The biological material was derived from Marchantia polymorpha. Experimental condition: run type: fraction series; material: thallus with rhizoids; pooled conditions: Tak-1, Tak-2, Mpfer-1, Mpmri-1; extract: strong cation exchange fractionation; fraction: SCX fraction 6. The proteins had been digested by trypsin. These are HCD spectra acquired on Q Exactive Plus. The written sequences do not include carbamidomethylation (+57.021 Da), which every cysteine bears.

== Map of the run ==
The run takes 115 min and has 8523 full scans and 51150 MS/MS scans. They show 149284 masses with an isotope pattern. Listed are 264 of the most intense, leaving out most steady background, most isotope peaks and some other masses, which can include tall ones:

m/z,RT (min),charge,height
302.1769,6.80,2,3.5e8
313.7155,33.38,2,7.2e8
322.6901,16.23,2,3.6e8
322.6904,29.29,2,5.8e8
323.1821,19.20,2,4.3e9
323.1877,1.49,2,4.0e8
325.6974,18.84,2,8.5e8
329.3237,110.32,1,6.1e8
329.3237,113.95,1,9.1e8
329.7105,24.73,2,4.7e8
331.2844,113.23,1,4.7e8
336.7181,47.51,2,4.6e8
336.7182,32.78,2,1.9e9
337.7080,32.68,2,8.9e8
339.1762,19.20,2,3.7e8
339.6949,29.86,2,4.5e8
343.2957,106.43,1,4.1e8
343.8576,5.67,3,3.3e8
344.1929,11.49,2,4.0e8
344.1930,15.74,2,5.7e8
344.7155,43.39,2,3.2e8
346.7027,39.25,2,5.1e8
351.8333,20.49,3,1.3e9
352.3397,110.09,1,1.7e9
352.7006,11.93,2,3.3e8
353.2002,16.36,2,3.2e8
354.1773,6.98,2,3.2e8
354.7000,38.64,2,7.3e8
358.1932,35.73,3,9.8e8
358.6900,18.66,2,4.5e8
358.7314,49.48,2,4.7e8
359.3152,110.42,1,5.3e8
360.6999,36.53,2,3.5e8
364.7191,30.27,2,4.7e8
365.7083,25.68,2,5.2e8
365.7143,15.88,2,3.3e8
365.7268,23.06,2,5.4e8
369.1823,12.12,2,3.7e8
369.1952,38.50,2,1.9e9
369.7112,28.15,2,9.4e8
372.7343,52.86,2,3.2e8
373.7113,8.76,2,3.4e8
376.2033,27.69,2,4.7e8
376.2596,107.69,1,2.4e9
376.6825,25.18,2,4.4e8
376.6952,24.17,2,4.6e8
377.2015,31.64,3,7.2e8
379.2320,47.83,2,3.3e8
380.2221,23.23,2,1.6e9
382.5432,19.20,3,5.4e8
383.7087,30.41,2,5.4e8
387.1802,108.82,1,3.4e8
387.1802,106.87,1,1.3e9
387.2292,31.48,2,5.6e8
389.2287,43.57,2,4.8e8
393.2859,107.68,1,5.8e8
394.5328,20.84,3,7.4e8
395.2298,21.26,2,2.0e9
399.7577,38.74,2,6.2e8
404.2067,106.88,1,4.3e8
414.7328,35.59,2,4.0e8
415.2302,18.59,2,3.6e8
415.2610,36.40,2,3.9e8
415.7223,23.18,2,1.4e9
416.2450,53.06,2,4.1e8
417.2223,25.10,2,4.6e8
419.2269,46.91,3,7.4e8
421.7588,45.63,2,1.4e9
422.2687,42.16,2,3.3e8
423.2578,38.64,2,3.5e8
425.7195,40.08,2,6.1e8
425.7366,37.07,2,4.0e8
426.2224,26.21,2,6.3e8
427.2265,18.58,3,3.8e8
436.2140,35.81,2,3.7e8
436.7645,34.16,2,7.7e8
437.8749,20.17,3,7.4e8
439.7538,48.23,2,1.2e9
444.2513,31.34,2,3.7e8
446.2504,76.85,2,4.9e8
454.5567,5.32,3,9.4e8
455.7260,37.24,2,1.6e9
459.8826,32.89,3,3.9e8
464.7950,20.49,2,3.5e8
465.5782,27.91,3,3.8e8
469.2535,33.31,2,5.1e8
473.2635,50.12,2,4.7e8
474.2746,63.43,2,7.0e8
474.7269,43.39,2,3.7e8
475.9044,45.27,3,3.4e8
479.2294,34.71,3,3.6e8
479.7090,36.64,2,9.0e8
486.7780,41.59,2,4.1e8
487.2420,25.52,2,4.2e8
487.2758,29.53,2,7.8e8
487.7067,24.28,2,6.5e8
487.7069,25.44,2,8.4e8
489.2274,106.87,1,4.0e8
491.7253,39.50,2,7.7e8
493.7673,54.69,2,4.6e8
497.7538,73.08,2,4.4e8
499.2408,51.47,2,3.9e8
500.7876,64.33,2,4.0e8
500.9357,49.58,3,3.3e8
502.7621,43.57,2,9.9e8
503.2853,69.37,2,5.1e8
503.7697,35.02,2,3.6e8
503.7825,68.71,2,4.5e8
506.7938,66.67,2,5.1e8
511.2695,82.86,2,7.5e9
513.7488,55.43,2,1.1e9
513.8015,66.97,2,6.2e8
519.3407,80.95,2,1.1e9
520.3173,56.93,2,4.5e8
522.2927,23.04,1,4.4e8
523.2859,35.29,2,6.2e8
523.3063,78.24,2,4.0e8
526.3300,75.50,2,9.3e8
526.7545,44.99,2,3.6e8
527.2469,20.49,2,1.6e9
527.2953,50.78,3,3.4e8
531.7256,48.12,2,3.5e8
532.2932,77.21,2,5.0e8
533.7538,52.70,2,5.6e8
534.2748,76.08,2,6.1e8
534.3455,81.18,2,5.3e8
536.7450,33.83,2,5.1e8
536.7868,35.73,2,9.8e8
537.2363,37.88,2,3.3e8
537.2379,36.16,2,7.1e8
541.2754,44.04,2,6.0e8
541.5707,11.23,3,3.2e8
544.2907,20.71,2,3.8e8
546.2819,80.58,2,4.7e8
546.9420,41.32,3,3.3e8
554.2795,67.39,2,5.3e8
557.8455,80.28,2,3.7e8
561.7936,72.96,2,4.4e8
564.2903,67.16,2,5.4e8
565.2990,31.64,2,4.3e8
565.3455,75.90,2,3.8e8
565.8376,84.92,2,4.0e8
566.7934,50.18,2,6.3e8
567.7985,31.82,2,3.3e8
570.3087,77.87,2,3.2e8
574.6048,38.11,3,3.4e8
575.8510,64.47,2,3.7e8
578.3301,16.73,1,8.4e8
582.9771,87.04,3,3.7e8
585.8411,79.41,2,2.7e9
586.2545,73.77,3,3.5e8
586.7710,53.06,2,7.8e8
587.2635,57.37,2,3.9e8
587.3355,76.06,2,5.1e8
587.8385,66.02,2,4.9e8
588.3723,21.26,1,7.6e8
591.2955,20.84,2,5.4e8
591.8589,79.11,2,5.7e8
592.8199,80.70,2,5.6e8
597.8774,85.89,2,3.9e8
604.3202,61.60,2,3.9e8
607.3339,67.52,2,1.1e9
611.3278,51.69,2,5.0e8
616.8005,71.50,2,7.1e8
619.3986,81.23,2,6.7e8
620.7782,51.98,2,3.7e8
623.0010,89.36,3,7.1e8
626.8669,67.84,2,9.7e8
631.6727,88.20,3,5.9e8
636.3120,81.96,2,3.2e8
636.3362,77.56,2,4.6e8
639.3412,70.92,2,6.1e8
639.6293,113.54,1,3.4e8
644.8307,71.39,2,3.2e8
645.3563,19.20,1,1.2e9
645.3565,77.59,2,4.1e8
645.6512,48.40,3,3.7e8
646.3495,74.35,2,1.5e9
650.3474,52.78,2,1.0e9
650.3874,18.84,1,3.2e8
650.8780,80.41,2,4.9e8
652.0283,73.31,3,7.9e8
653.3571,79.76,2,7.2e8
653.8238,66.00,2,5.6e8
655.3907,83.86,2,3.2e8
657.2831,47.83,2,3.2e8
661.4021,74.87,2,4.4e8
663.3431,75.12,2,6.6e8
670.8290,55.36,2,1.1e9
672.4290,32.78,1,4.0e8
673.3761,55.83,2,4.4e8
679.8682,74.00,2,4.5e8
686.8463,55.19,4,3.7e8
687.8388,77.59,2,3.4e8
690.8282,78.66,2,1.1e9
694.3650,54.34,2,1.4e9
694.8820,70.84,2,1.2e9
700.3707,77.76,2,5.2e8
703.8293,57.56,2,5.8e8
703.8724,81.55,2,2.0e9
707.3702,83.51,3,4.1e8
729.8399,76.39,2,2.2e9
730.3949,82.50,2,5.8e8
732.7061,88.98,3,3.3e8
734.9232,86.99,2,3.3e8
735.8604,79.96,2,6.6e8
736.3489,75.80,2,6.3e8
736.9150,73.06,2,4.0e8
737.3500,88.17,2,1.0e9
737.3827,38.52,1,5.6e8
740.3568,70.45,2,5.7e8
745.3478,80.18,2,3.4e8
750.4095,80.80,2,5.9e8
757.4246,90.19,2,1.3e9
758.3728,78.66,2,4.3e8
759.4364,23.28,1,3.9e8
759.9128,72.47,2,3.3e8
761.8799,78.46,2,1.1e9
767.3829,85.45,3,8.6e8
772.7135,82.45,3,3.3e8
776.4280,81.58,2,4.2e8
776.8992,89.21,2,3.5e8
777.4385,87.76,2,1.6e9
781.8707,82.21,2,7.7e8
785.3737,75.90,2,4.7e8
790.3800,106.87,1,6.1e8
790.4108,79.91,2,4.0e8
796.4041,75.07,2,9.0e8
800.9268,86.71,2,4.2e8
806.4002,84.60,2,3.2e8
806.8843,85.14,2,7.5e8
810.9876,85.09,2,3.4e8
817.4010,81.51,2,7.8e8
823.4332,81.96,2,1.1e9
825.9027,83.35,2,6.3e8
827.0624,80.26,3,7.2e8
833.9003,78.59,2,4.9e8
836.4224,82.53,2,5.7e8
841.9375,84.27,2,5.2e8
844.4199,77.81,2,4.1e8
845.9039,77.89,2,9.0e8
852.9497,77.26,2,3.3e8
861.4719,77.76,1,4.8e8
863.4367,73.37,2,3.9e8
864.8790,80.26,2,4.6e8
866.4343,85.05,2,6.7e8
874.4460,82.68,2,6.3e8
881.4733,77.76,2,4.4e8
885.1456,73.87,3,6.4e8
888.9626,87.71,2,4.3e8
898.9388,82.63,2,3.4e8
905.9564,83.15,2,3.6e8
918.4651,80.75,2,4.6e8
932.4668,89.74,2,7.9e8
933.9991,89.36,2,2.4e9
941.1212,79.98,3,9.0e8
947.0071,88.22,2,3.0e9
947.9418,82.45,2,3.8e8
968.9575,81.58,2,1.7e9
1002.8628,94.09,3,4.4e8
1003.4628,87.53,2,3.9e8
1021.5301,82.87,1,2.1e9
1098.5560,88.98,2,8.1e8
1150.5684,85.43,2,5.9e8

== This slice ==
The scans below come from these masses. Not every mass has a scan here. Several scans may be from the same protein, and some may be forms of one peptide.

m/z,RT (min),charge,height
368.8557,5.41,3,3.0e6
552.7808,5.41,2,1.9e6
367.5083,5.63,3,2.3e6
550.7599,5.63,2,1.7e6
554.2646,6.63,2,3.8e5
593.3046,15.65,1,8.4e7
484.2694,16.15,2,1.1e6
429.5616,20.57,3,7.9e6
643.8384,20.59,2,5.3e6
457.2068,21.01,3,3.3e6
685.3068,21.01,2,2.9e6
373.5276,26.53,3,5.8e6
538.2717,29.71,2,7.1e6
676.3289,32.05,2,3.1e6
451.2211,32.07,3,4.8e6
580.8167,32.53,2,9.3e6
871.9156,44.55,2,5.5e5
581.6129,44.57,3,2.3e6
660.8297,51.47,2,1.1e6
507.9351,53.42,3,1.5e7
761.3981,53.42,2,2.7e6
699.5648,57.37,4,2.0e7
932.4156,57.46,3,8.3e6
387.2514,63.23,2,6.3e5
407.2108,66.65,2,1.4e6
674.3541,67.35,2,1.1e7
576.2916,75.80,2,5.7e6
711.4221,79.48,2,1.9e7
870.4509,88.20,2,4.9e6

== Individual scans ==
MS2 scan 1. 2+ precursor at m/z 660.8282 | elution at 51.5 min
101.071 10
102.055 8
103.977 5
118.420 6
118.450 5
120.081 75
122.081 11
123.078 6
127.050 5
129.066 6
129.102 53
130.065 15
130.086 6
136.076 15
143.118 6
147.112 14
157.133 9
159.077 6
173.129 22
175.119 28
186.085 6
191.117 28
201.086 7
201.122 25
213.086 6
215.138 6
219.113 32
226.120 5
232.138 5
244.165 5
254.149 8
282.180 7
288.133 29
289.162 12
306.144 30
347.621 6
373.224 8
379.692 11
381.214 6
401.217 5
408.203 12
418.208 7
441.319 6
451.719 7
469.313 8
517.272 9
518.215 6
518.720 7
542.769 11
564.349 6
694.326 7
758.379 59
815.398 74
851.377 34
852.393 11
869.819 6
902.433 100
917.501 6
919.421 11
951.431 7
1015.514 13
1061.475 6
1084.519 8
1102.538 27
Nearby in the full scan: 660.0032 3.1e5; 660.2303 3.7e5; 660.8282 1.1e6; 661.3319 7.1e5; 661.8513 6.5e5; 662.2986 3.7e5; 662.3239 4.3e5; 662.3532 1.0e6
Best match: FASLSGPGSVENR (0.99)
From: Uncharacterized protein (AXG93_3818s1140, A0A176VK20)
Assignments: y9 902.433, immonium F 120.081, y8 815.398, y7 758.379, b2 219.113, b3 306.144, b3-H2O 288.133, a2 191.117, y1 175.119, y11 1102.538, int SL 201.122, int SL-CO 173.129, y10 1015.514, y8++ 408.203, y2 289.162, y11-H2O++ 542.769, y7++ 379.692, y4 517.272, immonium E 102.055, y3 418.208, y9++ 451.719, int AS 159.077, b4-H2O 401.217

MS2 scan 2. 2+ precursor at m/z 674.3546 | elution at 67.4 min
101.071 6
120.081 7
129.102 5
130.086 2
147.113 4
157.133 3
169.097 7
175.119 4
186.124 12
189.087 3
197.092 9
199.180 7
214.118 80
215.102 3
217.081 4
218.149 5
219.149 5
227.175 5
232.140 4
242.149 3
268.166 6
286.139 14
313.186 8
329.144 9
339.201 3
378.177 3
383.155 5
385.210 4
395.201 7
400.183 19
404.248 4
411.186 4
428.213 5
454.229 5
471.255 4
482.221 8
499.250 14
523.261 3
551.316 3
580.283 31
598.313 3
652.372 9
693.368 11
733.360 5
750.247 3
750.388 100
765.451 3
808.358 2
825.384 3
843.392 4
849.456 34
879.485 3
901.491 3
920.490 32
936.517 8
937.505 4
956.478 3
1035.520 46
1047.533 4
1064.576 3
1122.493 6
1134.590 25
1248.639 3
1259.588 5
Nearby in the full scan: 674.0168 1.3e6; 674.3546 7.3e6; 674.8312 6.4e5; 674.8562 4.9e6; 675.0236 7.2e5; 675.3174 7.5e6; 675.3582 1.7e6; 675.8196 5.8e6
Best match: VNVDAVGLGQYGR (0.99)
From: Acyl-CoA dehydrogenase family member 11 (AXG93_1543s1150, A0A176VXF5)
Assignments: y7 750.388, b2 214.118, y10 1035.520, y8 849.456, y9 920.490, y5 580.283, y11 1134.590, int NVDA 400.183, int VDA 286.139, b5 499.250, a2 186.124, y6 693.368, int NVD 329.144, b2-NH3 197.092, b5-NH3 482.221, b3 313.186, y3 395.201, immonium Q 101.071, b4 428.213, y7-NH3 733.360, a5 471.255, b4-NH3 411.186, int VDAV 385.210, y2 232.140, y1 175.119, y4 523.261, y12 1248.639, b6 598.313, int VD 215.102, y3-NH3 378.177
Likely also present: ENNKNTAALQGNITFSVAK [z=3] - y1 147.113, y2 218.149, y4 404.248, y5 551.316, y7 765.451, b8 843.392, y9 936.517, b9 956.478, y10 1064.576

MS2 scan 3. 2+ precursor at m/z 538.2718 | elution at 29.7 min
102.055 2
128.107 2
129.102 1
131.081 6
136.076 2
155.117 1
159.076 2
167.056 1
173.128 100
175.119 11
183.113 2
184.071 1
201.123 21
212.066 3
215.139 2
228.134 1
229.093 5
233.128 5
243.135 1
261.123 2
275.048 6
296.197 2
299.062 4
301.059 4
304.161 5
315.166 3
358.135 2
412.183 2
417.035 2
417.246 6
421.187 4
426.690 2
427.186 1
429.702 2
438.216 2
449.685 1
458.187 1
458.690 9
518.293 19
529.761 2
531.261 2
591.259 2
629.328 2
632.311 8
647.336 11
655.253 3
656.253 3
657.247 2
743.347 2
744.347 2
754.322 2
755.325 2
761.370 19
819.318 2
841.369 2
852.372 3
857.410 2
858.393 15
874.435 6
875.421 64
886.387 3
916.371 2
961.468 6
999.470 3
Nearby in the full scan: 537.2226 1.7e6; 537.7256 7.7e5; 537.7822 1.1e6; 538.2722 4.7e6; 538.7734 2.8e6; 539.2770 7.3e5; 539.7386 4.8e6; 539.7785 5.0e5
Best match: SINNETLER (0.99)
From: Uncharacterized protein (MARPO_0064s0049, A0A2R6WR94)
Assignments: a2 173.128, y7 875.421, b2 201.123, y4 518.293, y7-NH3 858.393, y1 175.119, y5 647.336, y3 417.246, y2 304.161, int NN 229.093, b3 315.166, y5-H2O 629.328, int NNE 358.135, b4-NH3 412.183, y6-NH3 744.347, y7-H2O 857.410, b2-H2O 183.113, prec-NH3++ 529.761, y7-NH3++ 429.702, y7++ 438.216, int TL 215.139, immonium E 102.055, int IN 228.134, int LE 243.135

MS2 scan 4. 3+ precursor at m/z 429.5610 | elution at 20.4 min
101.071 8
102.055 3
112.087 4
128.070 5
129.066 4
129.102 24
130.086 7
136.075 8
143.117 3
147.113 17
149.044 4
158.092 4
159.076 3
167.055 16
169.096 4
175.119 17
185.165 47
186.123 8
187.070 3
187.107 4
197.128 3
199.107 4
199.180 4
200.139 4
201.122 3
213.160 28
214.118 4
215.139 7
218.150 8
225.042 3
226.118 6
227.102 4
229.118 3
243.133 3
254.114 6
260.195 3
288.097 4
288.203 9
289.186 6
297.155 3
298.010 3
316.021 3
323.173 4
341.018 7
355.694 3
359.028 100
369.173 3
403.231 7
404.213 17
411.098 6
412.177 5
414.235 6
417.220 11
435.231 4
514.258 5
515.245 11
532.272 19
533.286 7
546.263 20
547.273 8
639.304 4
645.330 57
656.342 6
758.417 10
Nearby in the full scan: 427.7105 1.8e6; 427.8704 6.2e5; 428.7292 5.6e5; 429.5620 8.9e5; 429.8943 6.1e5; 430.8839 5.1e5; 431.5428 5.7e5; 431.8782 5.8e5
Best match: AKDVAGNVQDAAK (0.99)
From: Uncharacterized protein (AXG93_625s1040, A0A176VF04)
Assignments: y1-H2O 129.102, y5 532.272, y1 147.113, y4 404.213, y5-NH3 515.245, immonium Q 101.071, y2 218.150, y1-NH3 130.086, b4 414.235, b7 656.342, y3 289.186, y5-H2O 514.258, b2 200.139, b7-NH3 639.304, b4-NH3++ 199.107, y2-NH3 201.122, b3-H2O 297.155

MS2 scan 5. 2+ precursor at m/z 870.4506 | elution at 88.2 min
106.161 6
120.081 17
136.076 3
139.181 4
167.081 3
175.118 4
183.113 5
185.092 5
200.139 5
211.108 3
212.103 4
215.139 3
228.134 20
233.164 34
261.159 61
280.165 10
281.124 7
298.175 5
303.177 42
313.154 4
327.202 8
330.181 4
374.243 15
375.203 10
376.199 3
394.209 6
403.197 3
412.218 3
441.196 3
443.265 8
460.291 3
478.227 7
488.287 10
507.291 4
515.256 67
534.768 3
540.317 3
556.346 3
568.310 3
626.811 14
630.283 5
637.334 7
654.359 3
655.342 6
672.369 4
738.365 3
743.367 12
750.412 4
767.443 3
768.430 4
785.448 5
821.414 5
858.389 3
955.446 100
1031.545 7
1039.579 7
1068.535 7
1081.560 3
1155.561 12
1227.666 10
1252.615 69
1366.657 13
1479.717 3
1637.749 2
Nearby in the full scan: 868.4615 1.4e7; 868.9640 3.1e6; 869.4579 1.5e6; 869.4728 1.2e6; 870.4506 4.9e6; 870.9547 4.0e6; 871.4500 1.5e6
Best match: LFLNPSLPDLDPDQR (0.99)
From: Acyl-CoA dehydrogenase family member 11 (AXG93_1543s1150, A0A176VXF5)
Assignments: y8 955.446, y11 1252.615, y4 515.256, b2 261.159, y2 303.177, a2 233.164, int LN 228.134, immonium F 120.081, b3 374.243, y11++ 626.811, y12 1366.657, y6 743.367, y10 1155.561, b4 488.287, int PSL-H2O 280.165, int FLN 375.203, y9 1068.535, y8++ 478.227, b6-NH3 655.342, int PSL 298.175, int PS 185.092, y5 630.283, b7 785.448, int LN-CO 200.139, b7-NH3 768.430, y1 175.118, b6 672.369, int NP 212.103, int PS-H2O 167.081, b6-H2O 654.359, y7 858.389, int PDLD 441.196, y9++ 534.768, a4 460.291, b5-NH3 568.310, int LNPS 412.218, b7-H2O 767.443

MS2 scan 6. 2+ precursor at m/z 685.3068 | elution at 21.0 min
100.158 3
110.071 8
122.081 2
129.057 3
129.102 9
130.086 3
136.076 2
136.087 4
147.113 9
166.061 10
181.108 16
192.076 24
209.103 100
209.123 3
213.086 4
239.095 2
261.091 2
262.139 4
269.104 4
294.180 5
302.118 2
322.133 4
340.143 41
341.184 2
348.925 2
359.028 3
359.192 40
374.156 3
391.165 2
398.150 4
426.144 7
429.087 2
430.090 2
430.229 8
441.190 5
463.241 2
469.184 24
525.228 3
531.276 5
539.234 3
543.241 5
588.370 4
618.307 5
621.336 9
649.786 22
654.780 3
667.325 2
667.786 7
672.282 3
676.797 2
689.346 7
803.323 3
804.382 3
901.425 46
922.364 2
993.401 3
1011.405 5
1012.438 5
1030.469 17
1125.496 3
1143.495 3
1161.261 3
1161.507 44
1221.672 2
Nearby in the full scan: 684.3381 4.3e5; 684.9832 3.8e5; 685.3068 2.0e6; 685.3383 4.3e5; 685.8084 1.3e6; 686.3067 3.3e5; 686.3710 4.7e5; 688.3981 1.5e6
Best match: AHMEPDASTAPDK (0.99)
From: Uncharacterized protein (MARPO_0064s0049, A0A2R6WR94)
Assignments: b2 209.103, y9 901.425, y11 1161.507, b3 340.143, y3 359.192, b4 469.184, y12++ 649.786, y10 1030.469, a2 181.108, y1 147.113, y1-H2O 129.102, y4 430.229, immonium H 110.071, y7 689.346, a4 441.190, y6 618.307, y5 531.276, int PDASTA 543.241, int PD 213.086, int HME 398.150, int HM 269.104, b3-H2O 322.133, y2 262.139, b10-H2O 993.401, y1-NH3 130.086, y11-H2O 1143.495, b9-H2O 922.364, prec-NH3++ 676.797, y3-H2O 341.184, int ME 261.091

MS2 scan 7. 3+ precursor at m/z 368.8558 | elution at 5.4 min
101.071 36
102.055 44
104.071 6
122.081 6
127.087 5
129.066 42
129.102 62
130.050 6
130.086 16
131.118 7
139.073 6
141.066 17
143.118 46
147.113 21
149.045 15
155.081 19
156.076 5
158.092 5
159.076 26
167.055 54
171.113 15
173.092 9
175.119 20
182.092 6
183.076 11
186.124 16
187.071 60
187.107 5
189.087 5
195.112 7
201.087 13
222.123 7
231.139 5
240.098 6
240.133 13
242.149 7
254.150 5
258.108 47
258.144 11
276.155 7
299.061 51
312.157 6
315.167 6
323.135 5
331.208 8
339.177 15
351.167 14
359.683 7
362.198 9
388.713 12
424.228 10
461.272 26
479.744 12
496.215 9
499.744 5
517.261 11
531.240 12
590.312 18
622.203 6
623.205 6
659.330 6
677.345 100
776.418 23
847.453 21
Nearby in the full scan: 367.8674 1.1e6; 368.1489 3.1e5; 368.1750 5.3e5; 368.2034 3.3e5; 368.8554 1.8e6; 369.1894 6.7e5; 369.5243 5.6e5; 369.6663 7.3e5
Best match: AGEAVSEGKEK (0.99)
From: Uncharacterized protein (AXG93_625s1040, A0A176VF04)
Assignments: y6 677.345, y1-H2O 129.102, b3 258.108, immonium E 102.055, b2 129.066, a2 101.071, y4 461.272, y7 776.418, y1 147.113, y8 847.453, y5 590.312, y1-NH3 130.086, y6++ 339.177, y7++ 388.713, y9-H2O++ 479.744, y10++ 517.261, y2-H2O 258.144, y8++ 424.228, y2 276.155, b3-H2O 240.098, int EGK 315.167, y6-H2O 659.330, y4++ 231.139

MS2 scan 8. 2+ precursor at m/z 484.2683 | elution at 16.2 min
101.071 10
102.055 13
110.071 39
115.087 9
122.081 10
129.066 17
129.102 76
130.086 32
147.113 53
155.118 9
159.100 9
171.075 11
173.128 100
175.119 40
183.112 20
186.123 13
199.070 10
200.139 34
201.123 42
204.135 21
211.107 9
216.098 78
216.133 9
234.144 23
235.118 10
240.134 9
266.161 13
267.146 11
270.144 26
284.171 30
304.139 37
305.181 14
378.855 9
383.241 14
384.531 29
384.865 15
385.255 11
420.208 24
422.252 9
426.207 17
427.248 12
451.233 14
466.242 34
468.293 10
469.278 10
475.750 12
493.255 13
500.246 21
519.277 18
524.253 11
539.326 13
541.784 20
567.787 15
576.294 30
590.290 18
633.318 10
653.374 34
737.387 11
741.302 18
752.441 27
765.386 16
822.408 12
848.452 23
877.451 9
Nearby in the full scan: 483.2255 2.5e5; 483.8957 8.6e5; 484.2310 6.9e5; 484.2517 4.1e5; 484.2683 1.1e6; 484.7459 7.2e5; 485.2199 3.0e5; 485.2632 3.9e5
Best match: TNVNAALHK (0.99)
From: Acyl-CoA dehydrogenase family member 11 (AXG93_1543s1150, A0A176VXF5)
Assignments: b2 216.098, y1-H2O 129.102, y1 147.113, immonium H 110.071, y6 653.374, y1-NH3 130.086, y2 284.171, y7 752.441, b5 500.246, y5 539.326, y2-H2O 266.161, y2-NH3 267.146, b2-NH3 199.070, y4 468.293

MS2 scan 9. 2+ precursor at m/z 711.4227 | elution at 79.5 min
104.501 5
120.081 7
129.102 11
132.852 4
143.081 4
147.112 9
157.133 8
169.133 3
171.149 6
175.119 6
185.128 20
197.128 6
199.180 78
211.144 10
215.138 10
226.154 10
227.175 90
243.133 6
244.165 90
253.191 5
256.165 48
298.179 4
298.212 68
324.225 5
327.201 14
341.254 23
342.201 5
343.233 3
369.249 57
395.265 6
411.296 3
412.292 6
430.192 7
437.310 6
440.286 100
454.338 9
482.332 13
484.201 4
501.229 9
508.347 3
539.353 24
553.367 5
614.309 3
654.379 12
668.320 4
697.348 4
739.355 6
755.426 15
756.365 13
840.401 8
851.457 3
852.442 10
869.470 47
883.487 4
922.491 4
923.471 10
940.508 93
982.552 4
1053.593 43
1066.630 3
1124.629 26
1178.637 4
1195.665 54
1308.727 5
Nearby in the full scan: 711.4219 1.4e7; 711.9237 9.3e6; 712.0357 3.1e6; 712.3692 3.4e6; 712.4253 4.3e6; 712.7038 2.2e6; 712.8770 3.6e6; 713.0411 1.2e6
Best match: ILAALANTDVPVPK (0.99)
From: Acyl-CoA dehydrogenase family member 11 (AXG93_1543s1150, A0A176VXF5)
Assignments: y4 440.286, y9 940.508, b2 227.175, y2 244.165, a2 199.180, b3 298.212, b4 369.249, y12 1195.665, int LAA 256.165, y8 869.470, y10 1053.593, y11 1124.629, y5 539.353, a4 341.254, int LA 185.128, y7 755.426, int AALA 327.201, b5 482.332, y6 654.379, y1-H2O 129.102, y2-H2O 226.154, y8-NH3 852.442, a5 454.338, y1 147.112, int LA-CO 157.133, int NTDV 430.192, int VP 197.128, b6 553.367, y12-NH3 1178.637, int AA 143.081, b9 883.487, y9-H2O 922.491, b10 982.552, y8-H2O 851.457, int VP-CO 169.133, y3 343.233

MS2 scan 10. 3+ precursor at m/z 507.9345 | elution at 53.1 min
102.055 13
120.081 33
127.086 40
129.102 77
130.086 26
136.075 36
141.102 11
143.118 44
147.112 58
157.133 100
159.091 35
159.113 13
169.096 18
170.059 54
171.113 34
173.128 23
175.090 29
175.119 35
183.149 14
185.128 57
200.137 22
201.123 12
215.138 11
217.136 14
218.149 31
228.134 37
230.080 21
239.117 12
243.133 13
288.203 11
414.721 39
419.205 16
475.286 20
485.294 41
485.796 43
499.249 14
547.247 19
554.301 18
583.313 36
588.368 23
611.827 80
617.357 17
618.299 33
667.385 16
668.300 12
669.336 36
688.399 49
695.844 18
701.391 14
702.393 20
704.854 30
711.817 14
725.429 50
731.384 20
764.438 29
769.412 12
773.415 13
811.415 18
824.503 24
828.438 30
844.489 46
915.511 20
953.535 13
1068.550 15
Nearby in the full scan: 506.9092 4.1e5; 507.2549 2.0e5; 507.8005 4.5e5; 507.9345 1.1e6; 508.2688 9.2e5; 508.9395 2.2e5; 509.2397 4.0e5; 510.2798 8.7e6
Best match: IADGPDEVHLGTVAK (0.99)
From: Acyl-CoA dehydrogenase family member 11 (AXG93_1543s1150, A0A176VXF5)
Assignments: a2 157.133, y12++ 611.827, y1-H2O 129.102, y1 147.112, b2 185.128, y7 725.429, y11++ 583.313, y13++ 669.336, y2 218.149, y14++ 704.854, y1-NH3 130.086, y8 824.503, y6 588.368, y2-H2O 200.137, y5 475.286, y14-H2O++ 695.844, y9 953.535, y3++ 159.113, immonium E 102.055, y2-NH3 201.123

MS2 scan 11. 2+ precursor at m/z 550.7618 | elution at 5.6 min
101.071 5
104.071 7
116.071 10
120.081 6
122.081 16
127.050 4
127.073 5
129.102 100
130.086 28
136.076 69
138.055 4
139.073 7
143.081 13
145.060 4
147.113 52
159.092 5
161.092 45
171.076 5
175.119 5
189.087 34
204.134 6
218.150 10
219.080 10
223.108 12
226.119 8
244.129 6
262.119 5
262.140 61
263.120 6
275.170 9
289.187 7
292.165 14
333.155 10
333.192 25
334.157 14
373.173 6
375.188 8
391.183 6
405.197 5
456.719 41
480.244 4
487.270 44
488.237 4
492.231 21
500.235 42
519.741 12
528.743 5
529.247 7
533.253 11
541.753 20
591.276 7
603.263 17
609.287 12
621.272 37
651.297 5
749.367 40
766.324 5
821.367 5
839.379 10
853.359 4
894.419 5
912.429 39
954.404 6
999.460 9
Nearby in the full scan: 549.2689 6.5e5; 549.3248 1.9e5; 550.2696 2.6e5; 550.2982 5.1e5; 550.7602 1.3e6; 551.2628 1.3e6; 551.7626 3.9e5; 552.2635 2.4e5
Best match: TSYKETEDK (0.99)
From: Uncharacterized protein (AXG93_625s1040, A0A176VF04)
Assignments: y1-H2O 129.102, immonium Y 136.076, y2 262.140, y1 147.113, a2 161.092, y8++ 500.235, y7++ 456.719, y6 749.367, y7 912.429, y5 621.272, b2 189.087, y1-NH3 130.086, y4 492.231, prec-H2O++ 541.753, y5-H2O 603.263, int YK 292.165, b5 609.287, b7 839.379, y8 999.460, y6++ 375.188, b5-H2O 591.276, y2-H2O 244.129, y3-H2O 373.173, y3 391.183, b8 954.404, y7-H2O 894.419, b7-H2O 821.367, b2-H2O 171.076, int KETE 488.237, b4 480.244

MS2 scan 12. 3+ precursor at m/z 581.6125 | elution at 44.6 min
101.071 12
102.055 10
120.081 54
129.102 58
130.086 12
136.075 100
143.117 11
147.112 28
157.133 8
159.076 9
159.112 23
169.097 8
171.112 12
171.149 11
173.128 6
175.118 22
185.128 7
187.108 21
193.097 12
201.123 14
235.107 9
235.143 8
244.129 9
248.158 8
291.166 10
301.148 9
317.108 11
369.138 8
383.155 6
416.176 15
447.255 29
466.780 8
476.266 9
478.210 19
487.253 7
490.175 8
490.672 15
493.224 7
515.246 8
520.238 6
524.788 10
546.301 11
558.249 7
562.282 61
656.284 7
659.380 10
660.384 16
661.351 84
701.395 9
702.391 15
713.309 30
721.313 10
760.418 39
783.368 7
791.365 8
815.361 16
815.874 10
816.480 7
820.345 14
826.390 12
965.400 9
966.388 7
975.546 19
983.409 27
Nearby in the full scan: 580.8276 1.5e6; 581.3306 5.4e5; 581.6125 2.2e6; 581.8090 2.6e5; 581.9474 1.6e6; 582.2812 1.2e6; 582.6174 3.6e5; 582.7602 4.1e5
Best match: FDKEQDGYVVDSNVK (0.99)
From: Uncharacterized protein (AXG93_3818s1140, A0A176VK20)
Assignments: immonium Y 136.075, y6 661.351, y5 562.282, y1-H2O 129.102, immonium F 120.081, y7 760.418, y4 447.255, y1 147.112, b8 983.409, int VDSN 416.176, b7 820.345, y1-NH3 130.086, immonium Q 101.071, int DSN 317.108, immonium E 102.055, b8-H2O 965.400, a2 235.107, int DK 244.129, int SNV 301.148, b8-NH3 966.388, b4 520.238

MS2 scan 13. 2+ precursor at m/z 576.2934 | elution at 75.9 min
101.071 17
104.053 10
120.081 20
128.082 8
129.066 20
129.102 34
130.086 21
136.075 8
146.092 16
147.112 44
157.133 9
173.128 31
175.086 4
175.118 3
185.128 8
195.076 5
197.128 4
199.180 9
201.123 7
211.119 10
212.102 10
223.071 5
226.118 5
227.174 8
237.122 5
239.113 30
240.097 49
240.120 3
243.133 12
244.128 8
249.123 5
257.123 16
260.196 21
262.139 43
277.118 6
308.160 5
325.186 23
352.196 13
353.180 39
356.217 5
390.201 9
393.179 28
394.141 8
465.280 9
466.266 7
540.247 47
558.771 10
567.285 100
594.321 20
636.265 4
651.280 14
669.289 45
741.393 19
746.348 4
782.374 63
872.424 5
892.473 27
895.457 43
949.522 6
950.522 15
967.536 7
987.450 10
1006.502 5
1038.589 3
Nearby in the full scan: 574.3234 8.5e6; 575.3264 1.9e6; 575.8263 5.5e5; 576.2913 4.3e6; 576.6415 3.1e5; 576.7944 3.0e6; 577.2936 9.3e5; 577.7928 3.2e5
Best match: QQILEFMDK (0.99)
From: Acyl-CoA dehydrogenase family member 11 (AXG93_1543s1150, A0A176VXF5)
Assignments: prec-H2O++ 567.285, y6 782.374, b2-NH3 240.097, y4 540.247, y5 669.289, y1 147.112, y7 895.457, y2 262.139, b3-NH3 353.180, y1-H2O 129.102, b2-H2O 239.113, y3 393.179, y1-NH3 130.086, b5-H2O 594.321, immonium F 120.081, b6-H2O 741.393, a1 101.071, b2 257.123, y5-H2O 651.280, b3-H2O 352.196, int LE 243.133, b8-H2O 987.450, immonium M 104.053, int LEF 390.201, int IL-CO 199.180, b4-H2O 465.280, int IL 227.174, int FMD 394.141, y2-H2O 244.128, b4-NH3 466.266, int EF 277.118, int ILE 356.217, b7-H2O 872.424, int EF-CO 249.123

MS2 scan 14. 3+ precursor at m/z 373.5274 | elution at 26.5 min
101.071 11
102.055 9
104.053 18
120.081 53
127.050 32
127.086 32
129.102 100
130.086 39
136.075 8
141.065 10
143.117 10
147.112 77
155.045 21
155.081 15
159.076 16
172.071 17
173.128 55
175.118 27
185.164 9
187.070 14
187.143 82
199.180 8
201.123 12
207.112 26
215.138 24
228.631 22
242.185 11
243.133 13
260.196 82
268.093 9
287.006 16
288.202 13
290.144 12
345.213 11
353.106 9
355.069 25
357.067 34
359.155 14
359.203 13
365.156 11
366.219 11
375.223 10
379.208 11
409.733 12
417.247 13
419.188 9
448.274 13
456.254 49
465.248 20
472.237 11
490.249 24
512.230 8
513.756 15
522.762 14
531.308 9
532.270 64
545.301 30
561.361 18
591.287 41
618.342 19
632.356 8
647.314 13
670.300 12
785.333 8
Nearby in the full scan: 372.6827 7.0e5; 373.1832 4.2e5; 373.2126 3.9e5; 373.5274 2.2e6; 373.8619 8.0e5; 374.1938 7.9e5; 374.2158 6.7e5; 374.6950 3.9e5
Best match: GNESLKDDLK (0.99)
From: Uncharacterized protein (AXG93_625s1040, A0A176VF04)
Assignments: y1-H2O 129.102, y2 260.196, y1 147.112, y1-NH3 130.086, y4 490.249, b2-NH3 155.045, y8-H2O++ 465.248, y5 618.342, b2 172.071, y9-NH3++ 522.762, int KDD 359.155, y7++ 409.733, y4-H2O 472.237, y6++ 366.219, y2-H2O 242.185, y3 375.223, immonium E 102.055

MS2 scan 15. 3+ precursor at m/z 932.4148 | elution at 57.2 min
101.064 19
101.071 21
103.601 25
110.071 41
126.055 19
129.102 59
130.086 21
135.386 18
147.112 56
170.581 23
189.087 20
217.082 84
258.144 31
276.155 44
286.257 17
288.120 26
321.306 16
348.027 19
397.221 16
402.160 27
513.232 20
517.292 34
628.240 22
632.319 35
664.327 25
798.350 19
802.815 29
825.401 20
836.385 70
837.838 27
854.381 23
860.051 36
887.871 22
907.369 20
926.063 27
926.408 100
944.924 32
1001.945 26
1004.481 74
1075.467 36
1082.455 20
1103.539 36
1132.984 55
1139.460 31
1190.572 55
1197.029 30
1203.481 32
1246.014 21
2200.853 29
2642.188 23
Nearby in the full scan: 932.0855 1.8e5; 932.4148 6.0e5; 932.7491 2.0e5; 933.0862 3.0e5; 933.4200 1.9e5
Best match: SEANKDFDTDSQEHSVGSLDDQIEK via the M+1 peak (0.99)
From: Uncharacterized protein (AXG93_625s1040, A0A176VF04)
Assignments: prec-NH3+++ 926.408, b2 217.082, y9 1004.481, y15++ 836.385, y1-H2O 129.102, y1 147.112, y20++ 1132.984, y11 1190.572, y2 276.155, immonium H 110.071, y10 1103.539, y23+++ 860.051, y19++ 1075.467, y5 632.319, y4 517.292, b22++ 1203.481, b21++ 1139.460, y2-H2O 258.144, y21++ 1197.029, b14++ 802.815, b15-NH3++ 837.838, prec-H2O+++ 926.063, b4 402.160, y18++ 1001.945, b3 288.120, y12++ 664.327, b6-NH3 628.240, y1-NH3 130.086, immonium Q 101.071, a2 189.087, b8 907.369, b5-NH3 513.232

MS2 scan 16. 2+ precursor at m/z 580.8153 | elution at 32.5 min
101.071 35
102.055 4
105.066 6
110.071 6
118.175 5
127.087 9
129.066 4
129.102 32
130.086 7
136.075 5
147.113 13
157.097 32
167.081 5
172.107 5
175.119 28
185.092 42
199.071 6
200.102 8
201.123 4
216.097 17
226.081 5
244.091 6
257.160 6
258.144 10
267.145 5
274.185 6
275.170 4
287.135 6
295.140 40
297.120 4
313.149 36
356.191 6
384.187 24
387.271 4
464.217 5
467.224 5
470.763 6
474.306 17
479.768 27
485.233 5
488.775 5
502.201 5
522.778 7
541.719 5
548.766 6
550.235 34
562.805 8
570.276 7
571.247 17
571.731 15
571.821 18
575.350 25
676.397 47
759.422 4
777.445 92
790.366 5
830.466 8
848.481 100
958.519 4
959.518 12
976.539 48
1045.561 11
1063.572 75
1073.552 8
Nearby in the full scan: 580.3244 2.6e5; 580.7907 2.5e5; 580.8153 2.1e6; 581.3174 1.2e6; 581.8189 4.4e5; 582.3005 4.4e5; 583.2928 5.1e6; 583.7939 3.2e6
Best match: PSQATTTSLVR (0.99)
From: Acyl-CoA dehydrogenase family member 11 (AXG93_1543s1150, A0A176VXF5)
Assignments: y8 848.481, y7 777.445, y10 1063.572, y9 976.539, y6 676.397, b2 185.092, b3-H2O 295.140, b3 313.149, immonium Q 101.071, a2 157.097, y1 175.119, y9-H2O++ 479.768, y5 575.350, b4 384.187, int SQ 216.097, y4 474.306, y9-NH3 959.518, y10-H2O 1045.561, y8-H2O 830.466, int QA 200.102, y2-NH3 257.160, int SQA 287.135, a4 356.191, y2 274.185, int QA-CO 172.107, b5-H2O 467.224, y9++ 488.775, b5 485.233, b2-H2O 167.081, y3 387.271, int SL 201.123

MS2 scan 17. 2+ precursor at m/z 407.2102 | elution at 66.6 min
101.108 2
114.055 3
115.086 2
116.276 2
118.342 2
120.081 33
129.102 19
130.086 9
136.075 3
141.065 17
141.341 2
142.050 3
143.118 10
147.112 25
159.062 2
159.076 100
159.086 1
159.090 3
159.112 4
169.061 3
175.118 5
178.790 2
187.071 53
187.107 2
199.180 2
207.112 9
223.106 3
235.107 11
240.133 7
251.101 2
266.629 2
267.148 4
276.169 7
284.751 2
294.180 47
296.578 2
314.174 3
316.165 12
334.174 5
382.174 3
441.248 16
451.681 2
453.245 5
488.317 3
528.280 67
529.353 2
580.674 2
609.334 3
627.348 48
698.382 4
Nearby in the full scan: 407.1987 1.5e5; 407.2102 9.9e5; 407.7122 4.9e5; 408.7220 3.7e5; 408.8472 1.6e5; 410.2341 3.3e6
Best match: DAVSFFK (0.99)
From: Methyltransferase small domain-containing protein (AXG93_4031s1130, A0A176WEK6)
Assignments: a2 159.076, y4 528.280, b2 187.071, y5 627.348, y2 294.180, immonium F 120.081, y1 147.112, y1-H2O 129.102, y3 441.248, int VSF-H2O 316.165, int SF 235.107, y1-NH3 130.086, int SF-CO 207.112, y2-H2O 276.169, int VSF 334.174, y6 698.382, int VS-CO 159.112, int SFF 382.174, y5++ 314.174, b2-H2O 169.061, y5-H2O 609.334, int VS 187.107, immonium K 101.108

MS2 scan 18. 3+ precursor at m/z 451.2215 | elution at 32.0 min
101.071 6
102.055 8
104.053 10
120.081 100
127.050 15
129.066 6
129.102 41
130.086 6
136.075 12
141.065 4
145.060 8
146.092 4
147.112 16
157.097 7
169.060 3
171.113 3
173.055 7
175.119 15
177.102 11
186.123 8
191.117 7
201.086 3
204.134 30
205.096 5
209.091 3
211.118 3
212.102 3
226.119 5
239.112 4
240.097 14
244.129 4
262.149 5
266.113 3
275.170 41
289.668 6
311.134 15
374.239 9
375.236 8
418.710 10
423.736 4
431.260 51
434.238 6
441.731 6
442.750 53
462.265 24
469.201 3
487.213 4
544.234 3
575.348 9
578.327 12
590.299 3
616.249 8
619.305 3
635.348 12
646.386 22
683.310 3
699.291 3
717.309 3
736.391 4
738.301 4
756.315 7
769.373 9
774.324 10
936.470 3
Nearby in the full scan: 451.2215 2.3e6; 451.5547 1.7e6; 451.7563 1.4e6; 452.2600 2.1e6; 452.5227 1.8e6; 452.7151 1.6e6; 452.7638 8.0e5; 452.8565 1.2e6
Best match: GDDKAETGFGVAGK (0.99)
From: Uncharacterized protein (AXG93_625s1040, A0A176VF04)
Assignments: immonium F 120.081, y5 431.260, y3 275.170, y1-H2O 129.102, y2 204.134, y1 147.112, y6 578.327, y7 635.348, int GF-CO 177.102, b8 774.324, y4 374.239, b6 616.249, y2-H2O 186.123, immonium E 102.055, a2 145.060, int GV 157.097, b2 173.055, b8-H2O 756.315, y6++ 289.668, int AG-CO 101.071, int AG 129.066, y1-NH3 130.086, int GF 205.096, b5 487.213, y8 736.391, int DK 244.129, b5-H2O 469.201, y10 936.470, y12++ 590.299, b7 717.309, int VA 171.113, b7-H2O 699.291, int AE 201.086

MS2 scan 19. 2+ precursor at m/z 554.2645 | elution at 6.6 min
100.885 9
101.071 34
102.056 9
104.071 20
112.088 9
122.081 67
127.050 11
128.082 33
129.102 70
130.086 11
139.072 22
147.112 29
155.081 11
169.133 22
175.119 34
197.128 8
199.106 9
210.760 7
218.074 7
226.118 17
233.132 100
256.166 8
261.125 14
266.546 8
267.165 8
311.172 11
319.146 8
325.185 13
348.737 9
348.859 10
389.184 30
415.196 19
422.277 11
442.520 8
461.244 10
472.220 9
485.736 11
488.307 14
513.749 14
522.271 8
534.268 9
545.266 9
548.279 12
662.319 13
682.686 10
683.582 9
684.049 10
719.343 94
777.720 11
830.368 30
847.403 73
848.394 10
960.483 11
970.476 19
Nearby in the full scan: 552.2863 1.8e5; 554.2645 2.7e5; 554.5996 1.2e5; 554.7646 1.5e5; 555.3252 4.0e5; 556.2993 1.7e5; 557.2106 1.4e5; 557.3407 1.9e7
Best match: M[Oxidation]LQGNSSAQR (0.99)
From: Acyl-CoA dehydrogenase family member 11 (AXG93_1543s1150, A0A176VXF5)
Assignments: a2 233.132, y7 719.343, y8 847.403, immonium Q 101.071, y1 175.119, b3 389.184, y8-NH3 830.368, y8-H2O++ 415.196, b2 261.125, y6 662.319, b3-CH4SO 325.185, y5 548.279, y9 960.483, y4 461.244, immonium R-NH3 112.088, prec-H2O++ 545.266, b2-CH4SO 197.128

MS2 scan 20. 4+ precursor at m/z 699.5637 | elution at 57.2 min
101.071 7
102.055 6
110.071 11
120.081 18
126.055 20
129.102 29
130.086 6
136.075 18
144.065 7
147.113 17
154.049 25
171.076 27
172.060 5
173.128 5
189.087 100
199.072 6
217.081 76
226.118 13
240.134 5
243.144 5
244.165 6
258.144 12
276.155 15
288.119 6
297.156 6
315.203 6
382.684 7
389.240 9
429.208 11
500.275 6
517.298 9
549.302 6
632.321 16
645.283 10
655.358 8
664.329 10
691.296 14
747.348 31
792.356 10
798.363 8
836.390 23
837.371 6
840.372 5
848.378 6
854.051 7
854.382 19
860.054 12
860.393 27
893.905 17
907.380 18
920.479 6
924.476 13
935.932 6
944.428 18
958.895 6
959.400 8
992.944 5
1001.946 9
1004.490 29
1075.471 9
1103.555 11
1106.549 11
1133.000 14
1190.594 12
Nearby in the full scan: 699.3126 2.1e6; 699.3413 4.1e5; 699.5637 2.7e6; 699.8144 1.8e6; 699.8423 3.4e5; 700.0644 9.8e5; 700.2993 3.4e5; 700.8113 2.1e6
Best match: SEANKDFDTDSQEHSVGSLDDQIEK via the M+1 peak (0.99)
From: Uncharacterized protein (AXG93_625s1040, A0A176VF04)
Assignments: a2 189.087, b2 217.081, y6 747.348, y1-H2O 129.102, y9 1004.490, y23+++ 13C 860.393, y15++ 836.390, b8 907.380, y17++ 944.428, immonium F 120.081, y16++ 893.905, y1 147.113, y5 632.321, y2 276.155, y20++ 1133.000, y11 1190.594, y2-H2O 258.144, y23+++ 860.054, y10 1103.555, int ANKD 429.208, immonium H 110.071, y12++ 664.329, b6 645.283, b7 792.356, y18++ 1001.946, y3 389.240, y4 517.298, y19++ 1075.471, b18-NH3++ 959.400, y21+++ 798.363, immonium Q 101.071, y1-NH3 130.086, b2-H2O 199.072, y17-NH3++ 935.932, immonium E 102.055, b3 288.119, b18-H2O++ 958.895, y4-NH3 500.275, y18-H2O++ 992.944, int NK 243.144, b23+++ 840.372

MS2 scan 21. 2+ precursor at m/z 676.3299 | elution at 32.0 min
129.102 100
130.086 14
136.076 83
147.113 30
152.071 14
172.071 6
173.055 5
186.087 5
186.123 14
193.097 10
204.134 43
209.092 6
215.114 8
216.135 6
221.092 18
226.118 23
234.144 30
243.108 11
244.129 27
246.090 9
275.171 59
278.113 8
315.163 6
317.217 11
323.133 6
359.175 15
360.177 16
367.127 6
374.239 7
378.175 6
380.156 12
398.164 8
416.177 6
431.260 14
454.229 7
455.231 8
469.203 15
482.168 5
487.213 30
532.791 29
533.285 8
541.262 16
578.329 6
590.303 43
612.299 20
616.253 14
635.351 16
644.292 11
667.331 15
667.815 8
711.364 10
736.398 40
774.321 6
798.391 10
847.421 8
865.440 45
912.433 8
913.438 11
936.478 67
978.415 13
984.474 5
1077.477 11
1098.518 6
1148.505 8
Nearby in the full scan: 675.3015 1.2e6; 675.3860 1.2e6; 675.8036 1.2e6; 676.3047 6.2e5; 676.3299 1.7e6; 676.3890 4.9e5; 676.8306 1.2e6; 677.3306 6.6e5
Same neutral mass as scan 18, at another charge and at about the same time. Shared peaks include scan 18's y3, y4, y5, y6, y7, y8, y10 and y12++.
Best match: GDDKAETGFGVAGK (0.99)
From: Uncharacterized protein (AXG93_625s1040, A0A176VF04)
Assignments: y1-H2O 129.102, y10 936.478, y3 275.171, y9 865.440, y12++ 590.303, y2 204.134, y8 736.398, y1 147.113, b5 487.213, y11++ 532.791, int DK 244.129, y7 635.351, b5-H2O 469.203, y5 431.260, b6 616.253, y1-NH3 130.086, y2-H2O 186.123, b10 978.415, b11 1077.477, prec-NH3++ 667.815, b4-H2O 398.164, y4 374.239, b4 416.177, y6 578.329, b8 774.321, int DK-CO 216.135, b2 173.055

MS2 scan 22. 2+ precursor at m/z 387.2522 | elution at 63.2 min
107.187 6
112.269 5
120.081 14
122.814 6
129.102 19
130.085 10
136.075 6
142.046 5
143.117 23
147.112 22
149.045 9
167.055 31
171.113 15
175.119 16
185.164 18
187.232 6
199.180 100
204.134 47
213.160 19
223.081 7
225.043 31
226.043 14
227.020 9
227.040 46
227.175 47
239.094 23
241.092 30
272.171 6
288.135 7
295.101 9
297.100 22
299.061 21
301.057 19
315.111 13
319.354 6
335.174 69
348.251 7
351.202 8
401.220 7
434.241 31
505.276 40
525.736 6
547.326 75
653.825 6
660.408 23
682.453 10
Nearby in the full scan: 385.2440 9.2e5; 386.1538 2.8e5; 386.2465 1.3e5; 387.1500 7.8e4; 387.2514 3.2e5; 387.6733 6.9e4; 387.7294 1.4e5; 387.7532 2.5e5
Best match: LLIVMGK (0.99)
From: Acyl-CoA dehydrogenase family member 11 (AXG93_1543s1150, A0A176VXF5)
Assignments: a2 199.180, y5 547.326, y3 335.174, y2 204.134, b2 227.175, y4 434.241, y6 660.408, y1 147.112, y1-H2O 129.102, int IV 213.160, int IV-CO 185.164, y1-NH3 130.085, int IVMG 401.220, int VMG 288.135

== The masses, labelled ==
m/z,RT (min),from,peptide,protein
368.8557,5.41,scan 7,AGEAVSEGKEK,Uncharacterized protein (A0A176VF04)
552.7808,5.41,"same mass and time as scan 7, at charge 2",AGEAVSEGKEK,Uncharacterized protein (A0A176VF04)
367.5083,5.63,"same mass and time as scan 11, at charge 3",TSYKETEDK,Uncharacterized protein (A0A176VF04)
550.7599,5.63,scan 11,TSYKETEDK,Uncharacterized protein (A0A176VF04)
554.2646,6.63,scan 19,M[Oxidation]LQGNSSAQR,Acyl-CoA dehydrogenase family member 11 (A0A176VXF5)
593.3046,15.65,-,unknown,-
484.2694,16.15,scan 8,TNVNAALHK,Acyl-CoA dehydrogenase family member 11 (A0A176VXF5)
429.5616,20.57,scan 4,AKDVAGNVQDAAK,Uncharacterized protein (A0A176VF04)
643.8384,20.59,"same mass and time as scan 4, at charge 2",AKDVAGNVQDAAK,Uncharacterized protein (A0A176VF04)
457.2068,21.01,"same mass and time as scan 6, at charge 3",AHMEPDASTAPDK,Uncharacterized protein (A0A2R6WR94)
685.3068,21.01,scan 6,AHMEPDASTAPDK,Uncharacterized protein (A0A2R6WR94)
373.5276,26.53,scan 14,GNESLKDDLK,Uncharacterized protein (A0A176VF04)
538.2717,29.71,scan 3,SINNETLER,Uncharacterized protein (A0A2R6WR94)
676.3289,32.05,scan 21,GDDKAETGFGVAGK,Uncharacterized protein (A0A176VF04)
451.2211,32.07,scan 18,GDDKAETGFGVAGK,Uncharacterized protein (A0A176VF04)
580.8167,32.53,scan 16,PSQATTTSLVR,Acyl-CoA dehydrogenase family member 11 (A0A176VXF5)
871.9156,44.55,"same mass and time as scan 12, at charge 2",FDKEQDGYVVDSNVK,Uncharacterized protein (A0A176VK20)
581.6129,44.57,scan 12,FDKEQDGYVVDSNVK,Uncharacterized protein (A0A176VK20)
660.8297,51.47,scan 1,FASLSGPGSVENR,Uncharacterized protein (A0A176VK20)
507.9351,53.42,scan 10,IADGPDEVHLGTVAK,Acyl-CoA dehydrogenase family member 11 (A0A176VXF5)
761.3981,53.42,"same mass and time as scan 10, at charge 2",IADGPDEVHLGTVAK,Acyl-CoA dehydrogenase family member 11 (A0A176VXF5)
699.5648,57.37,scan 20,SEANKDFDTDSQEHSVGSLDDQIEK via the M+1 peak,Uncharacterized protein (A0A176VF04)
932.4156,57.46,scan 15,SEANKDFDTDSQEHSVGSLDDQIEK via the M+1 peak,Uncharacterized protein (A0A176VF04)
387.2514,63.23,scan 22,LLIVMGK,Acyl-CoA dehydrogenase family member 11 (A0A176VXF5)
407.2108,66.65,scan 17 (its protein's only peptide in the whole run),DAVSFFK,Methyltransferase small domain-containing protein (A0A176WEK6) (rests on one peptide)
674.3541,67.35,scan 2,VNVDAVGLGQYGR,Acyl-CoA dehydrogenase family member 11 (A0A176VXF5)
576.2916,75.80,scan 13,QQILEFMDK,Acyl-CoA dehydrogenase family member 11 (A0A176VXF5)
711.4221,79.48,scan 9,ILAALANTDVPVPK,Acyl-CoA dehydrogenase family member 11 (A0A176VXF5)
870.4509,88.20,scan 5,LFLNPSLPDLDPDQR,Acyl-CoA dehydrogenase family member 11 (A0A176VXF5)

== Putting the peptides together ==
- Scans 1 and 12: 2 peptides of Uncharacterized protein (AXG93_3818s1140, A0A176VK20). These scans cover residues 92-104 and 249-263 of its 897 residues.
- Scans 2, 5, 8, 9, 10, 13, 16, 19 and 22: 9 peptides of Acyl-CoA dehydrogenase family member 11 (AXG93_1543s1150, A0A176VXF5). These scans cover residues 2-12, 92-105, 130-144, 161-173, 340-349, 400-408, 588-603 and 789-803 of its 813 residues.
- Scans 3 and 6: 2 peptides of Uncharacterized protein (MARPO_0064s0049, A0A2R6WR94). These scans cover residues 216-224 and 328-340 of its 694 residues.
- Scans 4, 7, 11, 14, 15, 18, 20 and 21: 6 peptides of Uncharacterized protein (AXG93_625s1040, A0A176VF04). These scans cover residues 59-69, 132-144, 380-389, 393-417, 444-457 and 490-498 of its 521 residues.